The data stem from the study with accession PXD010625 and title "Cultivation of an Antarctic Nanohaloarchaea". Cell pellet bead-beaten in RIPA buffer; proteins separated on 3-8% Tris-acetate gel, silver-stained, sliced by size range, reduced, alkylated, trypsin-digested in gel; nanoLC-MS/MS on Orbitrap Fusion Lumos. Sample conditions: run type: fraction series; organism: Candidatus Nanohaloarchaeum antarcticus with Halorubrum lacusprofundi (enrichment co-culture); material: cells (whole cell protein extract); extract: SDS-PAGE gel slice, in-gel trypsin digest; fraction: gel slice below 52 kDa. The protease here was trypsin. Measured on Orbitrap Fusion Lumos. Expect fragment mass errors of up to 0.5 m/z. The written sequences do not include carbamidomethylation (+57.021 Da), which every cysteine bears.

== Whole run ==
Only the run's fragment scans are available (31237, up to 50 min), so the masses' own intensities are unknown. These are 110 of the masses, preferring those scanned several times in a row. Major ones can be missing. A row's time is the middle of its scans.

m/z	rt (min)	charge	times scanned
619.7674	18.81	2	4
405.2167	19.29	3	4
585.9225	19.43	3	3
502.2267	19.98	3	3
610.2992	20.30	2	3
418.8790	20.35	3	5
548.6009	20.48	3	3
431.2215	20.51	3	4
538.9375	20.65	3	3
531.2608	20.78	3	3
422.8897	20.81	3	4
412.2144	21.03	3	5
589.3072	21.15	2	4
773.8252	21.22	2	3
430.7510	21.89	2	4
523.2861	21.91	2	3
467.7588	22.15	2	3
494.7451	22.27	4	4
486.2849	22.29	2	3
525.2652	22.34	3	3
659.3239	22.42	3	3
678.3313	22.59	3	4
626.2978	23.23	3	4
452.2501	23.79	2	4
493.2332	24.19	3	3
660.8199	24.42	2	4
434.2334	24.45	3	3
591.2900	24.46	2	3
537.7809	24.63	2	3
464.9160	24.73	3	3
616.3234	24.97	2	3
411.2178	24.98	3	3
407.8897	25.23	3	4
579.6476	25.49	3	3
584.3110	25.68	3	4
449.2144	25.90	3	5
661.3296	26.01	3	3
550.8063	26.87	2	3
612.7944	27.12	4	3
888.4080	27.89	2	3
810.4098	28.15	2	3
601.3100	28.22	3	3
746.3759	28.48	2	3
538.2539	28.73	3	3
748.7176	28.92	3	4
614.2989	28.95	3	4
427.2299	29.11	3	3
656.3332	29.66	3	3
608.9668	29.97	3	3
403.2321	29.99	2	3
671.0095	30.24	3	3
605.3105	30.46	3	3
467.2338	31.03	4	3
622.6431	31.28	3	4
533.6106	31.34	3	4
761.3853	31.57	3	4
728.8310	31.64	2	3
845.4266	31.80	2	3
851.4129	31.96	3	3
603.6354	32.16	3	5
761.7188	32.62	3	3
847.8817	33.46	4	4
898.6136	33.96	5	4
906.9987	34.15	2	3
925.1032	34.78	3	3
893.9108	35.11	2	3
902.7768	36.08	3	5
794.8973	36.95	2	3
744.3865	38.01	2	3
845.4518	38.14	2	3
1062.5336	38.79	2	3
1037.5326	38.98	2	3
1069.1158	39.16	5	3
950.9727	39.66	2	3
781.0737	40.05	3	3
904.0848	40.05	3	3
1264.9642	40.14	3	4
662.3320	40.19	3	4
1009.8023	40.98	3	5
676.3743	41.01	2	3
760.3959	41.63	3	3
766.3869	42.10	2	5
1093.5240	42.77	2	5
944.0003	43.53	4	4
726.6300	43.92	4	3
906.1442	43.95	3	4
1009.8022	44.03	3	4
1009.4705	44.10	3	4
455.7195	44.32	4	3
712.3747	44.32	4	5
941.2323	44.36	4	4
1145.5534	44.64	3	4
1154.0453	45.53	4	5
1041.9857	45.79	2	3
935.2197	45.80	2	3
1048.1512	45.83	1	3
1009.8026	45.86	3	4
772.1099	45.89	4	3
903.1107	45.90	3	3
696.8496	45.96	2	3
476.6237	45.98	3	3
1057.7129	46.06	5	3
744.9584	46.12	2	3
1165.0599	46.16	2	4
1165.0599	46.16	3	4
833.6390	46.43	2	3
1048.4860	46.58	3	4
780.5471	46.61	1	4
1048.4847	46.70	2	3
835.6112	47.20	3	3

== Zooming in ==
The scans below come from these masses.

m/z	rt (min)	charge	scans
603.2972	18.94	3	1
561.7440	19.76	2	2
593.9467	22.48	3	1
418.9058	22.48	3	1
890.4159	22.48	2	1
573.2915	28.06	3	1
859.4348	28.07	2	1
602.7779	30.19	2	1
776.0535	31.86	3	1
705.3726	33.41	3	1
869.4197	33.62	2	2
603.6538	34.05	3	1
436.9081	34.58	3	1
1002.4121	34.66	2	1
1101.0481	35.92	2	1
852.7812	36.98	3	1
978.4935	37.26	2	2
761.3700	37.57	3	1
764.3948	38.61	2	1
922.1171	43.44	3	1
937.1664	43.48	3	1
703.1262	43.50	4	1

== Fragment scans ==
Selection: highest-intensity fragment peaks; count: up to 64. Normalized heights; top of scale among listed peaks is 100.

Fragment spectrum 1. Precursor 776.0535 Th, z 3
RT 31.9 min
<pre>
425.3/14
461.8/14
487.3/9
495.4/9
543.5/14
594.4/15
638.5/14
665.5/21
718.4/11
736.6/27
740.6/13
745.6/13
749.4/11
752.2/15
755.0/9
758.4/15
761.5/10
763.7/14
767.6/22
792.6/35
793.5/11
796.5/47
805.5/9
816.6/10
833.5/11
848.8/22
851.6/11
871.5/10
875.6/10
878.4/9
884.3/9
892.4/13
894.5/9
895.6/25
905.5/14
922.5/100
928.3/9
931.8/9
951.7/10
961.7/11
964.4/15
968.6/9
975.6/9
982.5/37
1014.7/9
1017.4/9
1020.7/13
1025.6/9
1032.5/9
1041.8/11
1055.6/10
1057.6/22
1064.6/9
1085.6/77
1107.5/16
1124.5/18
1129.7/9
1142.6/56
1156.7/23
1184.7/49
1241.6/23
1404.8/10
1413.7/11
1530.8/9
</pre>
Assigned peaks:
- y3+, 425.3
- b9++, 461.8
- b4+, 495.4
- b10++, 543.5
- b5+, 594.4
- y5+, 638.5
- b6+, 665.5
- b7+, 736.6
- y13++, 767.6
- y7+, 796.5
- y8+, 895.6
- b9-NH3+, 905.5
- b9+, 922.5
- b18++, 951.7
- y9+, 982.5
- b10+ or y20++, 1085.6
- y10-H2O+, 1124.5
- y10+, 1142.6
- b11+, 1184.7
- y11+, 1241.6
- y12+, 1404.8
- b13-H2O+, 1413.7
- b14+, 1530.8
Shortlist:
- RLPQVAAGEYVCSVGTNVDKY	near certain

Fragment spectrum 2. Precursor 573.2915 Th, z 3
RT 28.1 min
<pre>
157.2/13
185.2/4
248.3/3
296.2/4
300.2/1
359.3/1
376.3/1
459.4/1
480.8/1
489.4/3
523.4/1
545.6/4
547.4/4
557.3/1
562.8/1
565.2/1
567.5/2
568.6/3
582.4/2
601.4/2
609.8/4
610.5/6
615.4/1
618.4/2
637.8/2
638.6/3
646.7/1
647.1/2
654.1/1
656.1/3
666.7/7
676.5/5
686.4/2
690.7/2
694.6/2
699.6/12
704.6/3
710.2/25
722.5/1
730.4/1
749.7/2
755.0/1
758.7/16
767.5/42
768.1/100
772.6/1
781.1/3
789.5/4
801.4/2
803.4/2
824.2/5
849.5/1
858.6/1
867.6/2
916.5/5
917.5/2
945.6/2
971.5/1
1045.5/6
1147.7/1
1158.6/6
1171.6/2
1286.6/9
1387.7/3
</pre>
Assigned peaks:
- a2+, 157.2
- b2+, 185.2
- y2+, 248.3
- y4+, 489.4
- y9++, 545.6
- precursor-H2O+++, 567.5
- y10++, 609.8
- y5+, 618.4
- y11++, 666.7
- y12++, 710.2
- y13-H2O++ or b7+, 758.7
- y13++, 767.5
- y14++, 824.2
Shortlist:
- AIDSIEERADELQTK	near certain

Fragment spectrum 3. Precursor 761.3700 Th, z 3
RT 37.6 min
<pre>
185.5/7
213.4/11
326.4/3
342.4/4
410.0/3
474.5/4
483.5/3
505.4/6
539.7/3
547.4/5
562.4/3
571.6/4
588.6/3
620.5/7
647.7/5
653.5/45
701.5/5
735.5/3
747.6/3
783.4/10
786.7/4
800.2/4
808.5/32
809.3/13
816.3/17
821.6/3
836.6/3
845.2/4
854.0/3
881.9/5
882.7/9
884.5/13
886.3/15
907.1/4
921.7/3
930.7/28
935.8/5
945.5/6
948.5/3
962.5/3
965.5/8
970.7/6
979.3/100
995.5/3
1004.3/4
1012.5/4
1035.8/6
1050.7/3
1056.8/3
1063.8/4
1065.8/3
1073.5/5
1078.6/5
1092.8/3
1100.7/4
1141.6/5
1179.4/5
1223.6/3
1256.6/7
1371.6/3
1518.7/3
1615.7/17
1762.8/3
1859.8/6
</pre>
Assigned peaks:
- b2+, 213.4
- b3+, 326.4
- y16+++, 653.5
- y6+, 783.4
- y13++, 808.5
- y14++, 881.9
- y7+, 884.5
- y15-H2O++, 921.7
- y15++, 930.7
- y16++, 979.3
- y8-NH3+, 995.5
- y8+, 1012.5
- y17++, 1035.8
- y10+, 1256.6
- y11+, 1371.6
- y12+, 1518.7
- y13+, 1615.7
- y14+, 1762.8
- y15+, 1859.8
Shortlist:
- IVLPPFPFDDEKTYDENSR	near certain

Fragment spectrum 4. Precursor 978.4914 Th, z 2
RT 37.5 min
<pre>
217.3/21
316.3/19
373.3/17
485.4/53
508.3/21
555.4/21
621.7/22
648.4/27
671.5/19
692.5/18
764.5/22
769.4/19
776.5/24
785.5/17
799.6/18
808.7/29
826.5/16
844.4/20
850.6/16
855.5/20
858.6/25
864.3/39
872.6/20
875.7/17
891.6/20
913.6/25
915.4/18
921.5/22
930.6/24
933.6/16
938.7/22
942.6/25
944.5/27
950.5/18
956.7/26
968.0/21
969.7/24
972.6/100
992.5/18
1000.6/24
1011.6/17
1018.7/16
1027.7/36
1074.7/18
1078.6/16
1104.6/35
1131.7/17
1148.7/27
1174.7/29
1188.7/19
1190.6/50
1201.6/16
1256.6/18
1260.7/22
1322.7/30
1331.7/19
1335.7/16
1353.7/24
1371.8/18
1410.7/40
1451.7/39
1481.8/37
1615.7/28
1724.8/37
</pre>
Assigned peaks:
- y5+, 485.4
- y6+, 648.4
- y7+, 776.5
- y8-NH3+, 858.6
- y8+, 875.7
- precursor-H2O++, 969.7
- y9+, 972.6
- y11+, 1190.6
- y12-H2O+, 1335.7
- y12+, 1353.7
- y13+, 1410.7
- y14+, 1481.8
Shortlist:
- MVPFAGYSMPVQYPAGIK	near certain

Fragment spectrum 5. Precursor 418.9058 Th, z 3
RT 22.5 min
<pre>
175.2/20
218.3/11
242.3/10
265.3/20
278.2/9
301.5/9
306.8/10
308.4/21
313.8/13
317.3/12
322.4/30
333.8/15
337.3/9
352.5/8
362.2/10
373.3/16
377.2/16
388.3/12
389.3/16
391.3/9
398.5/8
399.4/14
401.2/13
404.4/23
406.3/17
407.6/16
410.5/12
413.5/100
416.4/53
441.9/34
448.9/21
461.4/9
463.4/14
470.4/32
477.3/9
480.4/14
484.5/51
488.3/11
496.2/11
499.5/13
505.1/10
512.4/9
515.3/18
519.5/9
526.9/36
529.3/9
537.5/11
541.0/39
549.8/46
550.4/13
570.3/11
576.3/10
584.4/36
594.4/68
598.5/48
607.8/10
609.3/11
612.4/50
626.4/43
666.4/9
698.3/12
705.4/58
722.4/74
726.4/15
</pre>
Assigned peaks:
- y1+, 175.2
- b4++, 265.3
- y6++, 306.8
- b5++, 322.4
- b3+, 373.3
- y4+, 416.4
- y8++, 441.9
- b8++, 448.9
- b9++, 484.5
- y9++, 499.5
- y5+, 515.3
- b4+, 529.3
- b10++, 541.0
- y10++, 549.8
- y6+, 612.4
- y7+, 726.4
Shortlist:
- RTDRNPVGALR	near certain

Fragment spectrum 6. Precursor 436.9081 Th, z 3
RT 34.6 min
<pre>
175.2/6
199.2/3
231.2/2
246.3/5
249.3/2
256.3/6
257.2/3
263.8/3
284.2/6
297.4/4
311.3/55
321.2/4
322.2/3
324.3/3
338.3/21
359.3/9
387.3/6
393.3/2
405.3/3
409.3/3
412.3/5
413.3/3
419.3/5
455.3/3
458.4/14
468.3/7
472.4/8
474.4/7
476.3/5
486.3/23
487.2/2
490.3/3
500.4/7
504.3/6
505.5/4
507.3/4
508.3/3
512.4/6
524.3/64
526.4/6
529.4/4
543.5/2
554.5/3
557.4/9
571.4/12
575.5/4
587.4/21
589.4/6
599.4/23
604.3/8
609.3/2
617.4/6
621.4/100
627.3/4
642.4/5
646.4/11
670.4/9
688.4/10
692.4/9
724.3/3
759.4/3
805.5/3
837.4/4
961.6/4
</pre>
Assigned peaks:
- y1+, 175.2
- y2+, 246.3
- b5++, 311.3
- y3+, 359.3
- b7++, 419.3
- y4-NH3+, 455.3
- y4+, 472.4
- b4-H2O+, 490.3
- y5+, 587.4
- b5+, 621.4
- y6-H2O+, 670.4
- y6+, 688.4
- b7+, 837.4
- y8+, 961.6
Shortlist:
- LPHCLTDLLAR	near certain

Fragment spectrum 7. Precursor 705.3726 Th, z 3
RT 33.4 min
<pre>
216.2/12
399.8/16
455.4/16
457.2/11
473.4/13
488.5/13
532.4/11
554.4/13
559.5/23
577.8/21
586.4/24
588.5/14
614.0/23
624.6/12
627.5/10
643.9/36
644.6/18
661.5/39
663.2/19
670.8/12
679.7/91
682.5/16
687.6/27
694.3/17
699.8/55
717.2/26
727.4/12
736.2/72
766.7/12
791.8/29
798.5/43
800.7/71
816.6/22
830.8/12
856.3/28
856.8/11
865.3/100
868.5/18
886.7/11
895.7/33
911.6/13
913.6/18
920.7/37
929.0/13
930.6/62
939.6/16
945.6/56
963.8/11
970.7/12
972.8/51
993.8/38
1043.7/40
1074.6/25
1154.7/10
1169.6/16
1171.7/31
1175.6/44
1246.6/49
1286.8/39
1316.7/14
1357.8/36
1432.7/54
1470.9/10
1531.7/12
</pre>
Assigned peaks:
- y4+, 488.5
- y5+, 559.5
- y10++, 586.4
- y11++, 643.9
- y12++, 679.7
- y6+, 687.6
- y13++, 736.2
- y7-H2O+, 798.5
- y14++, 800.7
- y7+, 816.6
- y15++, 865.3
- y8-NH3+, 913.6
- y16++, 929.0
- y8+, 930.6
- b18++, 970.7
- y17++, 972.8
- y9+, 1043.7
- y10-NH3+, 1154.7
- y10+, 1171.7
- y11+, 1286.8
- y12+, 1357.8
- y13+, 1470.9
Shortlist:
- GLSQEELADQLNEKASLIR	near certain

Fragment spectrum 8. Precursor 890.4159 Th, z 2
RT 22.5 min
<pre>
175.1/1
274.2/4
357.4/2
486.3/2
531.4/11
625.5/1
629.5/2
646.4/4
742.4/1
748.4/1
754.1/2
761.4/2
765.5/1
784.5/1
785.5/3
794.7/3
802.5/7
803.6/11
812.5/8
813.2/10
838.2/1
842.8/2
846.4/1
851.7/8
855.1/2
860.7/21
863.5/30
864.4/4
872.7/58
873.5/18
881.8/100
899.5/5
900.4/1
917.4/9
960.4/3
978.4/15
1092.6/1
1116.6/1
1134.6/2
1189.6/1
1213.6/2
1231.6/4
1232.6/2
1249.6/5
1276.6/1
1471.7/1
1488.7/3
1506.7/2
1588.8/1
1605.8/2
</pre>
Assigned peaks:
- y1+, 175.1
- y2+, 274.2
- b4+, 486.3
- y5+, 531.4
- y6+, 646.4
- b6+, 748.4
- y7-H2O+, 784.5
- y7-NH3+, 785.5
- y7+, 802.5
- b14++ or y14-H2O++, 803.6
- y14++, 812.5
- b7-NH3+, 846.4
- b7+, 863.5
- b7+ isotope, 864.4
- precursor-H2O++, 881.8
- y8-H2O+, 899.5
- y8+, 917.4
- b8-H2O+, 960.4
- b8+, 978.4
- b9-H2O+, 1116.6
- b9+, 1134.6
- b10-H2O+, 1231.6
- b10+, 1249.6
- y11-H2O+, 1276.6
- b13-H2O+, 1488.7
- b13+, 1506.7
- b14-NH3+, 1588.8
Shortlist:
- RAEEYVDDRDAGEVR	near certain

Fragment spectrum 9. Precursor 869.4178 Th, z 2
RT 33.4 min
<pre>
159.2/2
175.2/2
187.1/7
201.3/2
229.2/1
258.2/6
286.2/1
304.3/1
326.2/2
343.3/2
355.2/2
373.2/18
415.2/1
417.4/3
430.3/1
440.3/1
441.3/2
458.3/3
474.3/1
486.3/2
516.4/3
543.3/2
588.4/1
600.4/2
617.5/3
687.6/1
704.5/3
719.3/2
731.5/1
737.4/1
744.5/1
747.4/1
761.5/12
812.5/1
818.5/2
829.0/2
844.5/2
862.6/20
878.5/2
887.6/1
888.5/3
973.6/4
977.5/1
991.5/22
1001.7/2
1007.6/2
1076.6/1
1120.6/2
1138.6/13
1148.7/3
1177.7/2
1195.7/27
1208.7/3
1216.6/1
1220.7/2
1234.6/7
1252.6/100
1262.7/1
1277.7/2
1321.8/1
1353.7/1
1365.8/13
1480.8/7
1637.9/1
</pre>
Assigned peaks: none
Shortlist: unknown

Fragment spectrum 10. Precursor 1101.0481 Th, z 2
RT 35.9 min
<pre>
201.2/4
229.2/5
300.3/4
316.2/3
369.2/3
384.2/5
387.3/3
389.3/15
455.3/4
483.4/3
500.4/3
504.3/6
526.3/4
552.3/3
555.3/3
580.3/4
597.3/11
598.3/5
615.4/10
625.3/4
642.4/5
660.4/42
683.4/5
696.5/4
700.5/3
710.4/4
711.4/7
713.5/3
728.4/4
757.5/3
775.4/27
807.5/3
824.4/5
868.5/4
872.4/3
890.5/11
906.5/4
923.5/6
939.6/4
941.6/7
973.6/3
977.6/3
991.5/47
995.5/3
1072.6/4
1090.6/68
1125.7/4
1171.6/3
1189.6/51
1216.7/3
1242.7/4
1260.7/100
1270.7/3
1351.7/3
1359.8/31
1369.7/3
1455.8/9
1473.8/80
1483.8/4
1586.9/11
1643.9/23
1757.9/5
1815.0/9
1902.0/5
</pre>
Assigned peaks:
- a2+, 201.2
- b2+, 229.2
- b3+, 300.3
- b4-H2O+, 369.2
- b4+, 387.3
- y3+, 389.3
- y4+, 504.3
- b7-H2O+, 597.3
- b7+, 615.4
- y6-H2O+, 642.4
- y6+, 660.4
- a8+, 700.5
- b8-H2O+, 710.4
- b8-NH3+, 711.4
- b8+, 728.4
- y7-H2O+, 757.5
- y7+, 775.4
- b9-H2O+, 824.4
- y8-H2O+, 872.4
- y8+, 890.5
- b10-H2O+, 923.5
- b10+, 941.6
- y9-H2O+, 973.6
- y9+, 991.5
- b11-NH3+, 995.5
- y10-H2O+, 1072.6
- y10+, 1090.6
- y11-H2O+, 1171.6
- y11+, 1189.6
- y12-H2O+, 1242.7
- y12+, 1260.7
- y13+, 1359.8
- y14-H2O+, 1455.8
- y14+, 1473.8
- y15+, 1586.9
- y16+, 1643.9
- y17+, 1757.9
- y18+, 1815.0
- y19+, 1902.0
Shortlist:
- DLASGNGINVAVVTDDGVDITR	very likely

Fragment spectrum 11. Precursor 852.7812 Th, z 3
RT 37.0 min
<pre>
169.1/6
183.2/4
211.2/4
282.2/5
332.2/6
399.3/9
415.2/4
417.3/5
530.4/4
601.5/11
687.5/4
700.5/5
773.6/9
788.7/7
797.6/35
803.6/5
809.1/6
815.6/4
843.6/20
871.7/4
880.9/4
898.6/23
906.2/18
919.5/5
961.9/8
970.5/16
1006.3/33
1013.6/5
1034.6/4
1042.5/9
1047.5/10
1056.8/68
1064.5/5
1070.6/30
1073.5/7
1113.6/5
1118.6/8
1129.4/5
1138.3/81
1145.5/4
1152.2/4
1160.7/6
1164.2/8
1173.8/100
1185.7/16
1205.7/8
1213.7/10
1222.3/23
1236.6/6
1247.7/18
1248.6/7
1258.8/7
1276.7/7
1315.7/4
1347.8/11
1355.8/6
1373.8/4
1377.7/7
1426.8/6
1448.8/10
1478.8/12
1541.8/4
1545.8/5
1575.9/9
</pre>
Assigned peaks:
- a2+, 183.2
- b2+, 211.2
- b3+, 282.2
- y3-H2O+ or y7++, 399.3
- y3+, 417.3
- y4+, 530.4
- y5+, 601.5
- y6+, 700.5
- y7+, 797.6
- y8+, 898.6
- y17++, 906.2
- y18++, 970.5
- y19++, 1006.3
- y9+, 1013.6
- y20-H2O++, 1047.5
- y20++, 1056.8
- y10+, 1070.6
- b10-NH3+, 1113.6
- y21++, 1138.3
- y22++, 1173.8
- y11+, 1185.7
- y23++, 1222.3
- b12+, 1258.8
- y13+, 1355.8
- y14+, 1426.8
- y15+, 1541.8
Shortlist:
- LPAYTAELRDAGLDGDTPVALIER	near certain

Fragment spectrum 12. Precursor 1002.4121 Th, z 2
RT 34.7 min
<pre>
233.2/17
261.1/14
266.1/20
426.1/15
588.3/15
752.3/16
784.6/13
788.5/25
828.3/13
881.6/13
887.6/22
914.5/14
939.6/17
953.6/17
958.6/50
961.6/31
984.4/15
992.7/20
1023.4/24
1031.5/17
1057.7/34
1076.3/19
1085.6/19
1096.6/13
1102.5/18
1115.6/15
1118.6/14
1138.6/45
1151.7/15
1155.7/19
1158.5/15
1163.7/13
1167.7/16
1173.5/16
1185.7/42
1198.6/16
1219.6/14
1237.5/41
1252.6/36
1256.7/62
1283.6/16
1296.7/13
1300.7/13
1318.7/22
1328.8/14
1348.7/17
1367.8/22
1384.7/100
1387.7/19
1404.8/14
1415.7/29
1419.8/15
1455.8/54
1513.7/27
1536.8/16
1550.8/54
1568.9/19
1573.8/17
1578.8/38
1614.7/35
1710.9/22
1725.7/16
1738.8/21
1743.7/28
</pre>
Assigned peaks:
- a2+, 233.2
- b2+, 261.1
- y2+, 266.1
- y3+, 426.1
- y5+, 752.3
- y7+, 1023.4
- y8+, 1138.6
- y9-H2O+, 1219.6
- y9+, 1237.5
- b10+, 1252.6
- y10+, 1384.7
- a11+, 1387.7
- b11+, 1415.7
- y11+, 1513.7
- a12+, 1550.8
- b12+, 1578.8
- y12+, 1614.7
- y13-H2O+, 1725.7
- b13+, 1738.8
- y13+, 1743.7
Shortlist:
- LFETEFVDRDYYCSC	near certain

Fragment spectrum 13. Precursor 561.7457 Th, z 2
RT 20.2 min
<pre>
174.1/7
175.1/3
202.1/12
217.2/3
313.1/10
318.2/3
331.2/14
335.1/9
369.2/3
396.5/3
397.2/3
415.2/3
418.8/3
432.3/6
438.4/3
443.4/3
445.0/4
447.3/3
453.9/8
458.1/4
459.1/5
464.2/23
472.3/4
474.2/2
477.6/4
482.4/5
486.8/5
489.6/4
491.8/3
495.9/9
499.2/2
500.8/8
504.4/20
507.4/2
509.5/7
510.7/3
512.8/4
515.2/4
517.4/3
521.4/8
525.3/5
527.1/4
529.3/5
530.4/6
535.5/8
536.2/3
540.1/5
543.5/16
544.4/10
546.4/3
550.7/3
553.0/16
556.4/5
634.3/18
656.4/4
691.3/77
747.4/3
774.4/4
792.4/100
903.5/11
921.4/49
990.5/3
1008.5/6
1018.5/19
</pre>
Assigned peaks:
- a2+, 174.1
- y1+, 175.1
- b2+, 202.1
- b3-H2O+, 313.1
- b3+, 331.2
- y2+, 335.1
- b4-NH3+, 415.2
- b4+, 432.3
- y3+, 464.2
- y9-H2O++, 495.9
- precursor-H2O++, 553.0
- y5+, 634.3
- y6+, 691.3
- y7-H2O+, 774.4
- y7+, 792.4
- y8-H2O+, 903.5
- y8+, 921.4
- y9-H2O+, 990.5
- y9+, 1008.5
Shortlist:
- NSETGAVECR	near certain

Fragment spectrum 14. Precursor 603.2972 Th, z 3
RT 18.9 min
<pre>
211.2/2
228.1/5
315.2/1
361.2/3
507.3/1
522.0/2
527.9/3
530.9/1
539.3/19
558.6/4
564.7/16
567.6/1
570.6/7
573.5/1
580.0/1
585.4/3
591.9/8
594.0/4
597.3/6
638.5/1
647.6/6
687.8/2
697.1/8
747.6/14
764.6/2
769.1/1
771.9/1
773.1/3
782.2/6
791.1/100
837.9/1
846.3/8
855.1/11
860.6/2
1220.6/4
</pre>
Assigned peaks:
- b2-NH3+, 211.2
- b2+, 228.1
- b3+, 315.2
- y3+, 361.2
- y14+++, 527.9
- y9++, 539.3
- y15+++, 570.6
- y11++, 647.6
- y12++, 697.1
- y13++, 747.6
- y14++, 791.1
- y15-H2O++ or y15-NH3++, 846.3
- y15++, 855.1
Shortlist:
- VQSTVTDKRETSDGER	very likely

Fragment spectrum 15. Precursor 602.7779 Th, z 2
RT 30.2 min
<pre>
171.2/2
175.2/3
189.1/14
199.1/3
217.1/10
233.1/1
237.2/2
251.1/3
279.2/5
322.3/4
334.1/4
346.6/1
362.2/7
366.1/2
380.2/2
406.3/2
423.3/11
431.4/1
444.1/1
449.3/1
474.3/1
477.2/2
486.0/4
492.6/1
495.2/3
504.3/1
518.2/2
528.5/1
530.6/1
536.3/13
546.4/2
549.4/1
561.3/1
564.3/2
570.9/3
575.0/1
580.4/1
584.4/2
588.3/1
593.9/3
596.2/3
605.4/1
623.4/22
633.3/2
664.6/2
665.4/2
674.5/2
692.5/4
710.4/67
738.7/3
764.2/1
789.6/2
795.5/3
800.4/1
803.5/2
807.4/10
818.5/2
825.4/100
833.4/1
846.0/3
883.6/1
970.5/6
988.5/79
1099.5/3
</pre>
Assigned peaks:
- y1+, 175.2
- a2+, 189.1
- b2-H2O+, 199.1
- b2+, 217.1
- y2+, 322.3
- b3-H2O+, 362.2
- b3+, 380.2
- y3+, 423.3
- b4-H2O+, 477.2
- b4+, 495.2
- y4+, 536.3
- precursor-H2O++, 593.9
- y5+, 623.4
- y6-H2O+, 692.5
- y6+, 710.4
- y7-H2O+, 807.4
- y7+, 825.4
- y8-H2O+, 970.5
- y8+, 988.5
Shortlist:
- DTYDSSLTFR	near certain

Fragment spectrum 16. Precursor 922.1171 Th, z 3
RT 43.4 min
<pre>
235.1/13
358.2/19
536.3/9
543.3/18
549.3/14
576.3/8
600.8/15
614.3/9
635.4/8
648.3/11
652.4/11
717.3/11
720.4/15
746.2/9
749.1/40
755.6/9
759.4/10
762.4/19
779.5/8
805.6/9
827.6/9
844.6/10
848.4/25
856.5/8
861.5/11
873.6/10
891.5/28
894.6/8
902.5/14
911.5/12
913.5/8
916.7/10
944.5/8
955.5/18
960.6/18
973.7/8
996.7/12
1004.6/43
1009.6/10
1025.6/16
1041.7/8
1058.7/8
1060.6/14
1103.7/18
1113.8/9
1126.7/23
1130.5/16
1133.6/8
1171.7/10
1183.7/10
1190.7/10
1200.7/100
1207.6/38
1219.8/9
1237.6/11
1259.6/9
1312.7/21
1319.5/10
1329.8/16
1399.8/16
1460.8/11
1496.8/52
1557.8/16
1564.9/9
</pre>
Assigned peaks:
- b2+, 235.1
- y5+, 549.3
- y6+, 648.3
- b7+, 720.4
- y7+, 762.4
- y14++, 779.5
- b8+, 848.4
- y8+, 891.5
- y9+, 1004.6
- b10+, 1060.6
- y10+, 1103.7
- b11-NH3+, 1190.7
- y11+, 1200.7
- b11+, 1207.6
- y12-NH3+, 1312.7
- y12+, 1329.8
- y13+, 1460.8
- y14+, 1557.8
- b14+, 1564.9
Shortlist:
- YAAPLGFQPDFPMEPVLENVGMDVK	near certain

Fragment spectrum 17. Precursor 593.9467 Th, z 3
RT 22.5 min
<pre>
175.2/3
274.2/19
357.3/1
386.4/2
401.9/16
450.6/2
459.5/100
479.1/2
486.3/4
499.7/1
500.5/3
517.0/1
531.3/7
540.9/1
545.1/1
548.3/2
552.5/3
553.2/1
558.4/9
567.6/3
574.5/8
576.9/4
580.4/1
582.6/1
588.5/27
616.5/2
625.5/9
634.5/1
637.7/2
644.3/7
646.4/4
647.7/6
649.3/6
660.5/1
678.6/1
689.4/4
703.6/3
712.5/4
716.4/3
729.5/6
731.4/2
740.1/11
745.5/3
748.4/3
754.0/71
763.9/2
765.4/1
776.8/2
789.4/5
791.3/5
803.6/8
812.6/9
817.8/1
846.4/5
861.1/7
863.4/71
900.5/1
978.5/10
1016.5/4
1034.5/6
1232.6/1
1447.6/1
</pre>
Same neutral mass as scan 8, at another charge and at about the same time. Shared peaks include scan 8's b6+, b7+, b8+, y1+, y2+, y5+, y6+ and y14++.
Assigned peaks:
- y1+, 175.2
- y2+, 274.2
- y7++, 401.9
- y8++, 459.5
- b4+, 486.3
- y5+, 531.3
- b9++, 567.6
- b10++, 625.5
- y6+, 646.4
- b5+, 649.3
- b12++, 689.4
- y12++, 712.5
- b6+, 748.4
- b13++, 754.0
- y13++, 776.8
- b14++ or y14-H2O++, 803.6
- y14++, 812.6
- b7-NH3+, 846.4
- b7+, 863.4
- b8+, 978.5
Shortlist:
- RAEEYVDDRDAGEVR	near certain

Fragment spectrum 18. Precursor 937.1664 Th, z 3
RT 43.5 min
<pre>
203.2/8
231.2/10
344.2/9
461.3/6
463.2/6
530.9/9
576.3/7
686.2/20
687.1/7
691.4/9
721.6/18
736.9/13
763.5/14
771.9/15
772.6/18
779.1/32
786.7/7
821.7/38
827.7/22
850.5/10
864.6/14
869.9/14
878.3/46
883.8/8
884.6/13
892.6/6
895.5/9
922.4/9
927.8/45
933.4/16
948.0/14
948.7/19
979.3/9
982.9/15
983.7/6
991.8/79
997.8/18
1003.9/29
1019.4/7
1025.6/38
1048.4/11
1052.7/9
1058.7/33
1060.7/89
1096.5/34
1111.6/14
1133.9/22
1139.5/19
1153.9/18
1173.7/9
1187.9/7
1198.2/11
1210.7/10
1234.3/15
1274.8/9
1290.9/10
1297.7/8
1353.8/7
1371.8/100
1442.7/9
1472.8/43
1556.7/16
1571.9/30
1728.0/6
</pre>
Assigned peaks:
- a2+, 203.2
- b2+, 231.2
- b3+, 344.2
- y9++, 530.9
- b6+, 691.4
- y13++, 736.9
- y6+, 763.5
- y14++, 786.7
- y7+, 850.5
- y16++, 864.6
- y17++, 922.4
- y18++, 1003.9
- y9+, 1060.7
- a10+, 1111.6
- y20++, 1133.9
- b10+, 1139.5
- y10+, 1173.7
- y21++, 1198.2
- y11+, 1274.8
- y12-H2O+, 1353.8
- y12+, 1371.8
- y13+, 1472.8
- y14+, 1571.9
- y16+, 1728.0
Shortlist:
- VMLAEFIYDGVVTPTLPLSPFKESR	near certain

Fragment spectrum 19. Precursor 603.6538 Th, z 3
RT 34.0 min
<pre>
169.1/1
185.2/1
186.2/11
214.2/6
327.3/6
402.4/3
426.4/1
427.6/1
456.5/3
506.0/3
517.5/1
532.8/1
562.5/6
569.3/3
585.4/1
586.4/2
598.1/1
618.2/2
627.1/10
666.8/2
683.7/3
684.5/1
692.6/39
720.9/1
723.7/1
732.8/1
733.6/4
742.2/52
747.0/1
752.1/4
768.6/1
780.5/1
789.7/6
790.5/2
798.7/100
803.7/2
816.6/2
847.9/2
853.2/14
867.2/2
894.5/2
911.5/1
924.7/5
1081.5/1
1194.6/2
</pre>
Assigned peaks:
- a2+, 186.2
- b2+, 214.2
- b3+, 327.3
- y3+, 402.4
- y8++, 456.5
- y9++, 506.0
- y10++, 562.5
- y11++, 627.1
- y12++, 692.6
- y13++, 742.2
- y14++, 798.7
- y8+, 911.5
Shortlist:
- NVLVMELVGHAEDRAR	near certain

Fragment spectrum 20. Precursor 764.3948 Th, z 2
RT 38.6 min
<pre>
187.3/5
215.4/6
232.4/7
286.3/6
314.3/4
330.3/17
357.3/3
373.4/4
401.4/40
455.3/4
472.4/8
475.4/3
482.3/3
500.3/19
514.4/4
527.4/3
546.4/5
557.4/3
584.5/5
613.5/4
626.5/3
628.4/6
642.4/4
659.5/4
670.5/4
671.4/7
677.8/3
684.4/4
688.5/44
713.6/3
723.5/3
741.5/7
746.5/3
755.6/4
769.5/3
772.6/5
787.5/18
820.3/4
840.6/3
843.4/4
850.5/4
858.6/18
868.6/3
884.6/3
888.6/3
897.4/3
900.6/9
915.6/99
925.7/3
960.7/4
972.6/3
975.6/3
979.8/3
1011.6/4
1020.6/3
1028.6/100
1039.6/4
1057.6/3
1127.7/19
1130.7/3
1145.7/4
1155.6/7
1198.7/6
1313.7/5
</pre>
Assigned peaks:
- a2+, 187.3
- y2+, 232.4
- b3+, 330.3
- b4+, 401.4
- a5+, 472.4
- b5-H2O+, 482.3
- b5+, 500.3
- b6+, 613.5
- a7+, 642.4
- y6-NH3+, 671.4
- y6+, 688.5
- b8-H2O+, 723.5
- b8+, 741.5
- precursor-H2O++, 755.6
- y7-H2O+, 769.5
- y7+, 787.5
- y8+, 858.6
- y9+, 915.6
- y10-NH3+, 1011.6
- y10+, 1028.6
- y11+, 1127.7
- y12+, 1198.7
- y13+, 1313.7
Shortlist:
- DVDAVIGAVPMLDGR	near certain

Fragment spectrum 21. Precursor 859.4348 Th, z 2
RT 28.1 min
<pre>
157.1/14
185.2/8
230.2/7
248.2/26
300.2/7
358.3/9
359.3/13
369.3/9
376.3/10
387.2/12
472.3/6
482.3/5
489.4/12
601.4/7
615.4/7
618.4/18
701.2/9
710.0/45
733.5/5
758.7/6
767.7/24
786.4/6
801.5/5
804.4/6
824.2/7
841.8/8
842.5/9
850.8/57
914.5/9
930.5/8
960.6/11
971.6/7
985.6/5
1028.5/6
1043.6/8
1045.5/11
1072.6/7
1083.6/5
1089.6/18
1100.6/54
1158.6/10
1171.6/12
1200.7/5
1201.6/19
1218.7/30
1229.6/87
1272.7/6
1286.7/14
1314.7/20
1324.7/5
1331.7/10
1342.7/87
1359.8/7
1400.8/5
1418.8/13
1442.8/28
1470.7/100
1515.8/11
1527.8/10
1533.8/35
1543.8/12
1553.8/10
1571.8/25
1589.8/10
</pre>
The same neutral mass as scan 2, at another charge and at about the same time. Recurring here: that scan's b2+, y2+, y4+, y5+, y12++, y13++ and y14++.
Assigned peaks:
- a2+, 157.1
- b2+, 185.2
- y2-H2O+, 230.2
- y2+, 248.2
- b3+, 300.2
- y3-H2O+, 358.3
- a4+ or y3-NH3+, 359.3
- b4-H2O+, 369.3
- y3+, 376.3
- b4+, 387.2
- b5-H2O+, 482.3
- y4+, 489.4
- b11++, 615.4
- y5+, 618.4
- y12++, 710.0
- y6+, 733.5
- y13++, 767.7
- y7-H2O+, 786.4
- y7+, 804.4
- y14++, 824.2
- precursor-H2O++, 850.8
- b8+, 914.5
- y8+, 960.6
- b9+, 985.6
- b10-NH3+, 1083.6
- y9+, 1089.6
- b10+, 1100.6
- y10-H2O+, 1200.7
- y10-NH3+ or a11+, 1201.6
- y10+, 1218.7
- b11+, 1229.6
- y11-NH3+ or a12+, 1314.7
- b12-H2O+, 1324.7
- y11+, 1331.7
- b12+, 1342.7
- y12-H2O+, 1400.8
- y12+, 1418.8
- a13+, 1442.8
- b13+, 1470.7
- y13-H2O+, 1515.8
- y13+, 1533.8
- a14+, 1543.8
- b14-H2O+, 1553.8
- b14+, 1571.8
Shortlist:
- AIDSIEERADELQTK	near certain

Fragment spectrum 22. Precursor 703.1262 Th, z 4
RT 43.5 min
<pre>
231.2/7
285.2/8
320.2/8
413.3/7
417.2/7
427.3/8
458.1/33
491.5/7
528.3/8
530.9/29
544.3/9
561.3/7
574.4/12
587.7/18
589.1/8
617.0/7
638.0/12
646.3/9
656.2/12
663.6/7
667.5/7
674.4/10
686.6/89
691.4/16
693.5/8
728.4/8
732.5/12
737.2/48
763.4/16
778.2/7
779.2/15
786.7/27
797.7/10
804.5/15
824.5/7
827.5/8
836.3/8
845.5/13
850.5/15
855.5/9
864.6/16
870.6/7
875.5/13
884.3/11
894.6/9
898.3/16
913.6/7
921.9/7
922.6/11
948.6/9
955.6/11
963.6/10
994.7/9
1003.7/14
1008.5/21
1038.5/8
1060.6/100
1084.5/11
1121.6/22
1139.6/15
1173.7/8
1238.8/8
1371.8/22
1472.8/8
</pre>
Same neutral mass as scan 18, in a different charge state and at about the same time. The peaks in common include that scan's y9++, y10+, y12+, y13+, y13++, y14++, y16++ and y18++.
Assigned peaks:
- b2+, 231.2
- y12+++, 458.1
- y9++, 530.9
- b5+, 544.3
- y10++, 587.7
- y11++, 638.0
- y12++, 686.6
- b6+, 691.4
- y13++, 737.2
- y6+, 763.4
- y14++, 786.7
- b7+, 804.5
- y15++, 836.3
- y7+, 850.5
- y16-H2O++, 855.5
- y16++, 864.6
- b16++, 875.5
- y8+, 963.6
- y18-H2O++, 994.7
- y18++, 1003.7
- y9+, 1060.6
- b10-H2O+, 1121.6
- b10+, 1139.6
- y10+, 1173.7
- b11+, 1238.8
- y12+, 1371.8
- y13+, 1472.8
Shortlist:
- VMLAEFIYDGVVTPTLPLSPFKESR	near certain

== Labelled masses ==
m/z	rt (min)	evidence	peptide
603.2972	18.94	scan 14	VQSTVTDKRETSDGER
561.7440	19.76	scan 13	NSETGAVECR
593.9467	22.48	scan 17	RAEEYVDDRDAGEVR
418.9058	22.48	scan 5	RTDRNPVGALR
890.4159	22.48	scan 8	RAEEYVDDRDAGEVR
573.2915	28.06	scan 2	AIDSIEERADELQTK
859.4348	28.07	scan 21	AIDSIEERADELQTK
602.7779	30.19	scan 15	DTYDSSLTFR
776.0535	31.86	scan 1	RLPQVAAGEYVCSVGTNVDKY
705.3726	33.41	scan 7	GLSQEELADQLNEKASLIR
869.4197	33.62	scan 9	unassigned
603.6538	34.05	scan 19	NVLVMELVGHAEDRAR
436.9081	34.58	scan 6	LPHCLTDLLAR
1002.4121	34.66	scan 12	LFETEFVDRDYYCSC
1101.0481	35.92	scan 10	DLASGNGINVAVVTDDGVDITR
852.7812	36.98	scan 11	LPAYTAELRDAGLDGDTPVALIER
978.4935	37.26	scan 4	MVPFAGYSMPVQYPAGIK
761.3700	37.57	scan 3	IVLPPFPFDDEKTYDENSR
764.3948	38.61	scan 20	DVDAVIGAVPMLDGR
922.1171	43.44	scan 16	YAAPLGFQPDFPMEPVLENVGMDVK
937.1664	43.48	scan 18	VMLAEFIYDGVVTPTLPLSPFKESR
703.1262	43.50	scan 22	VMLAEFIYDGVVTPTLPLSPFKESR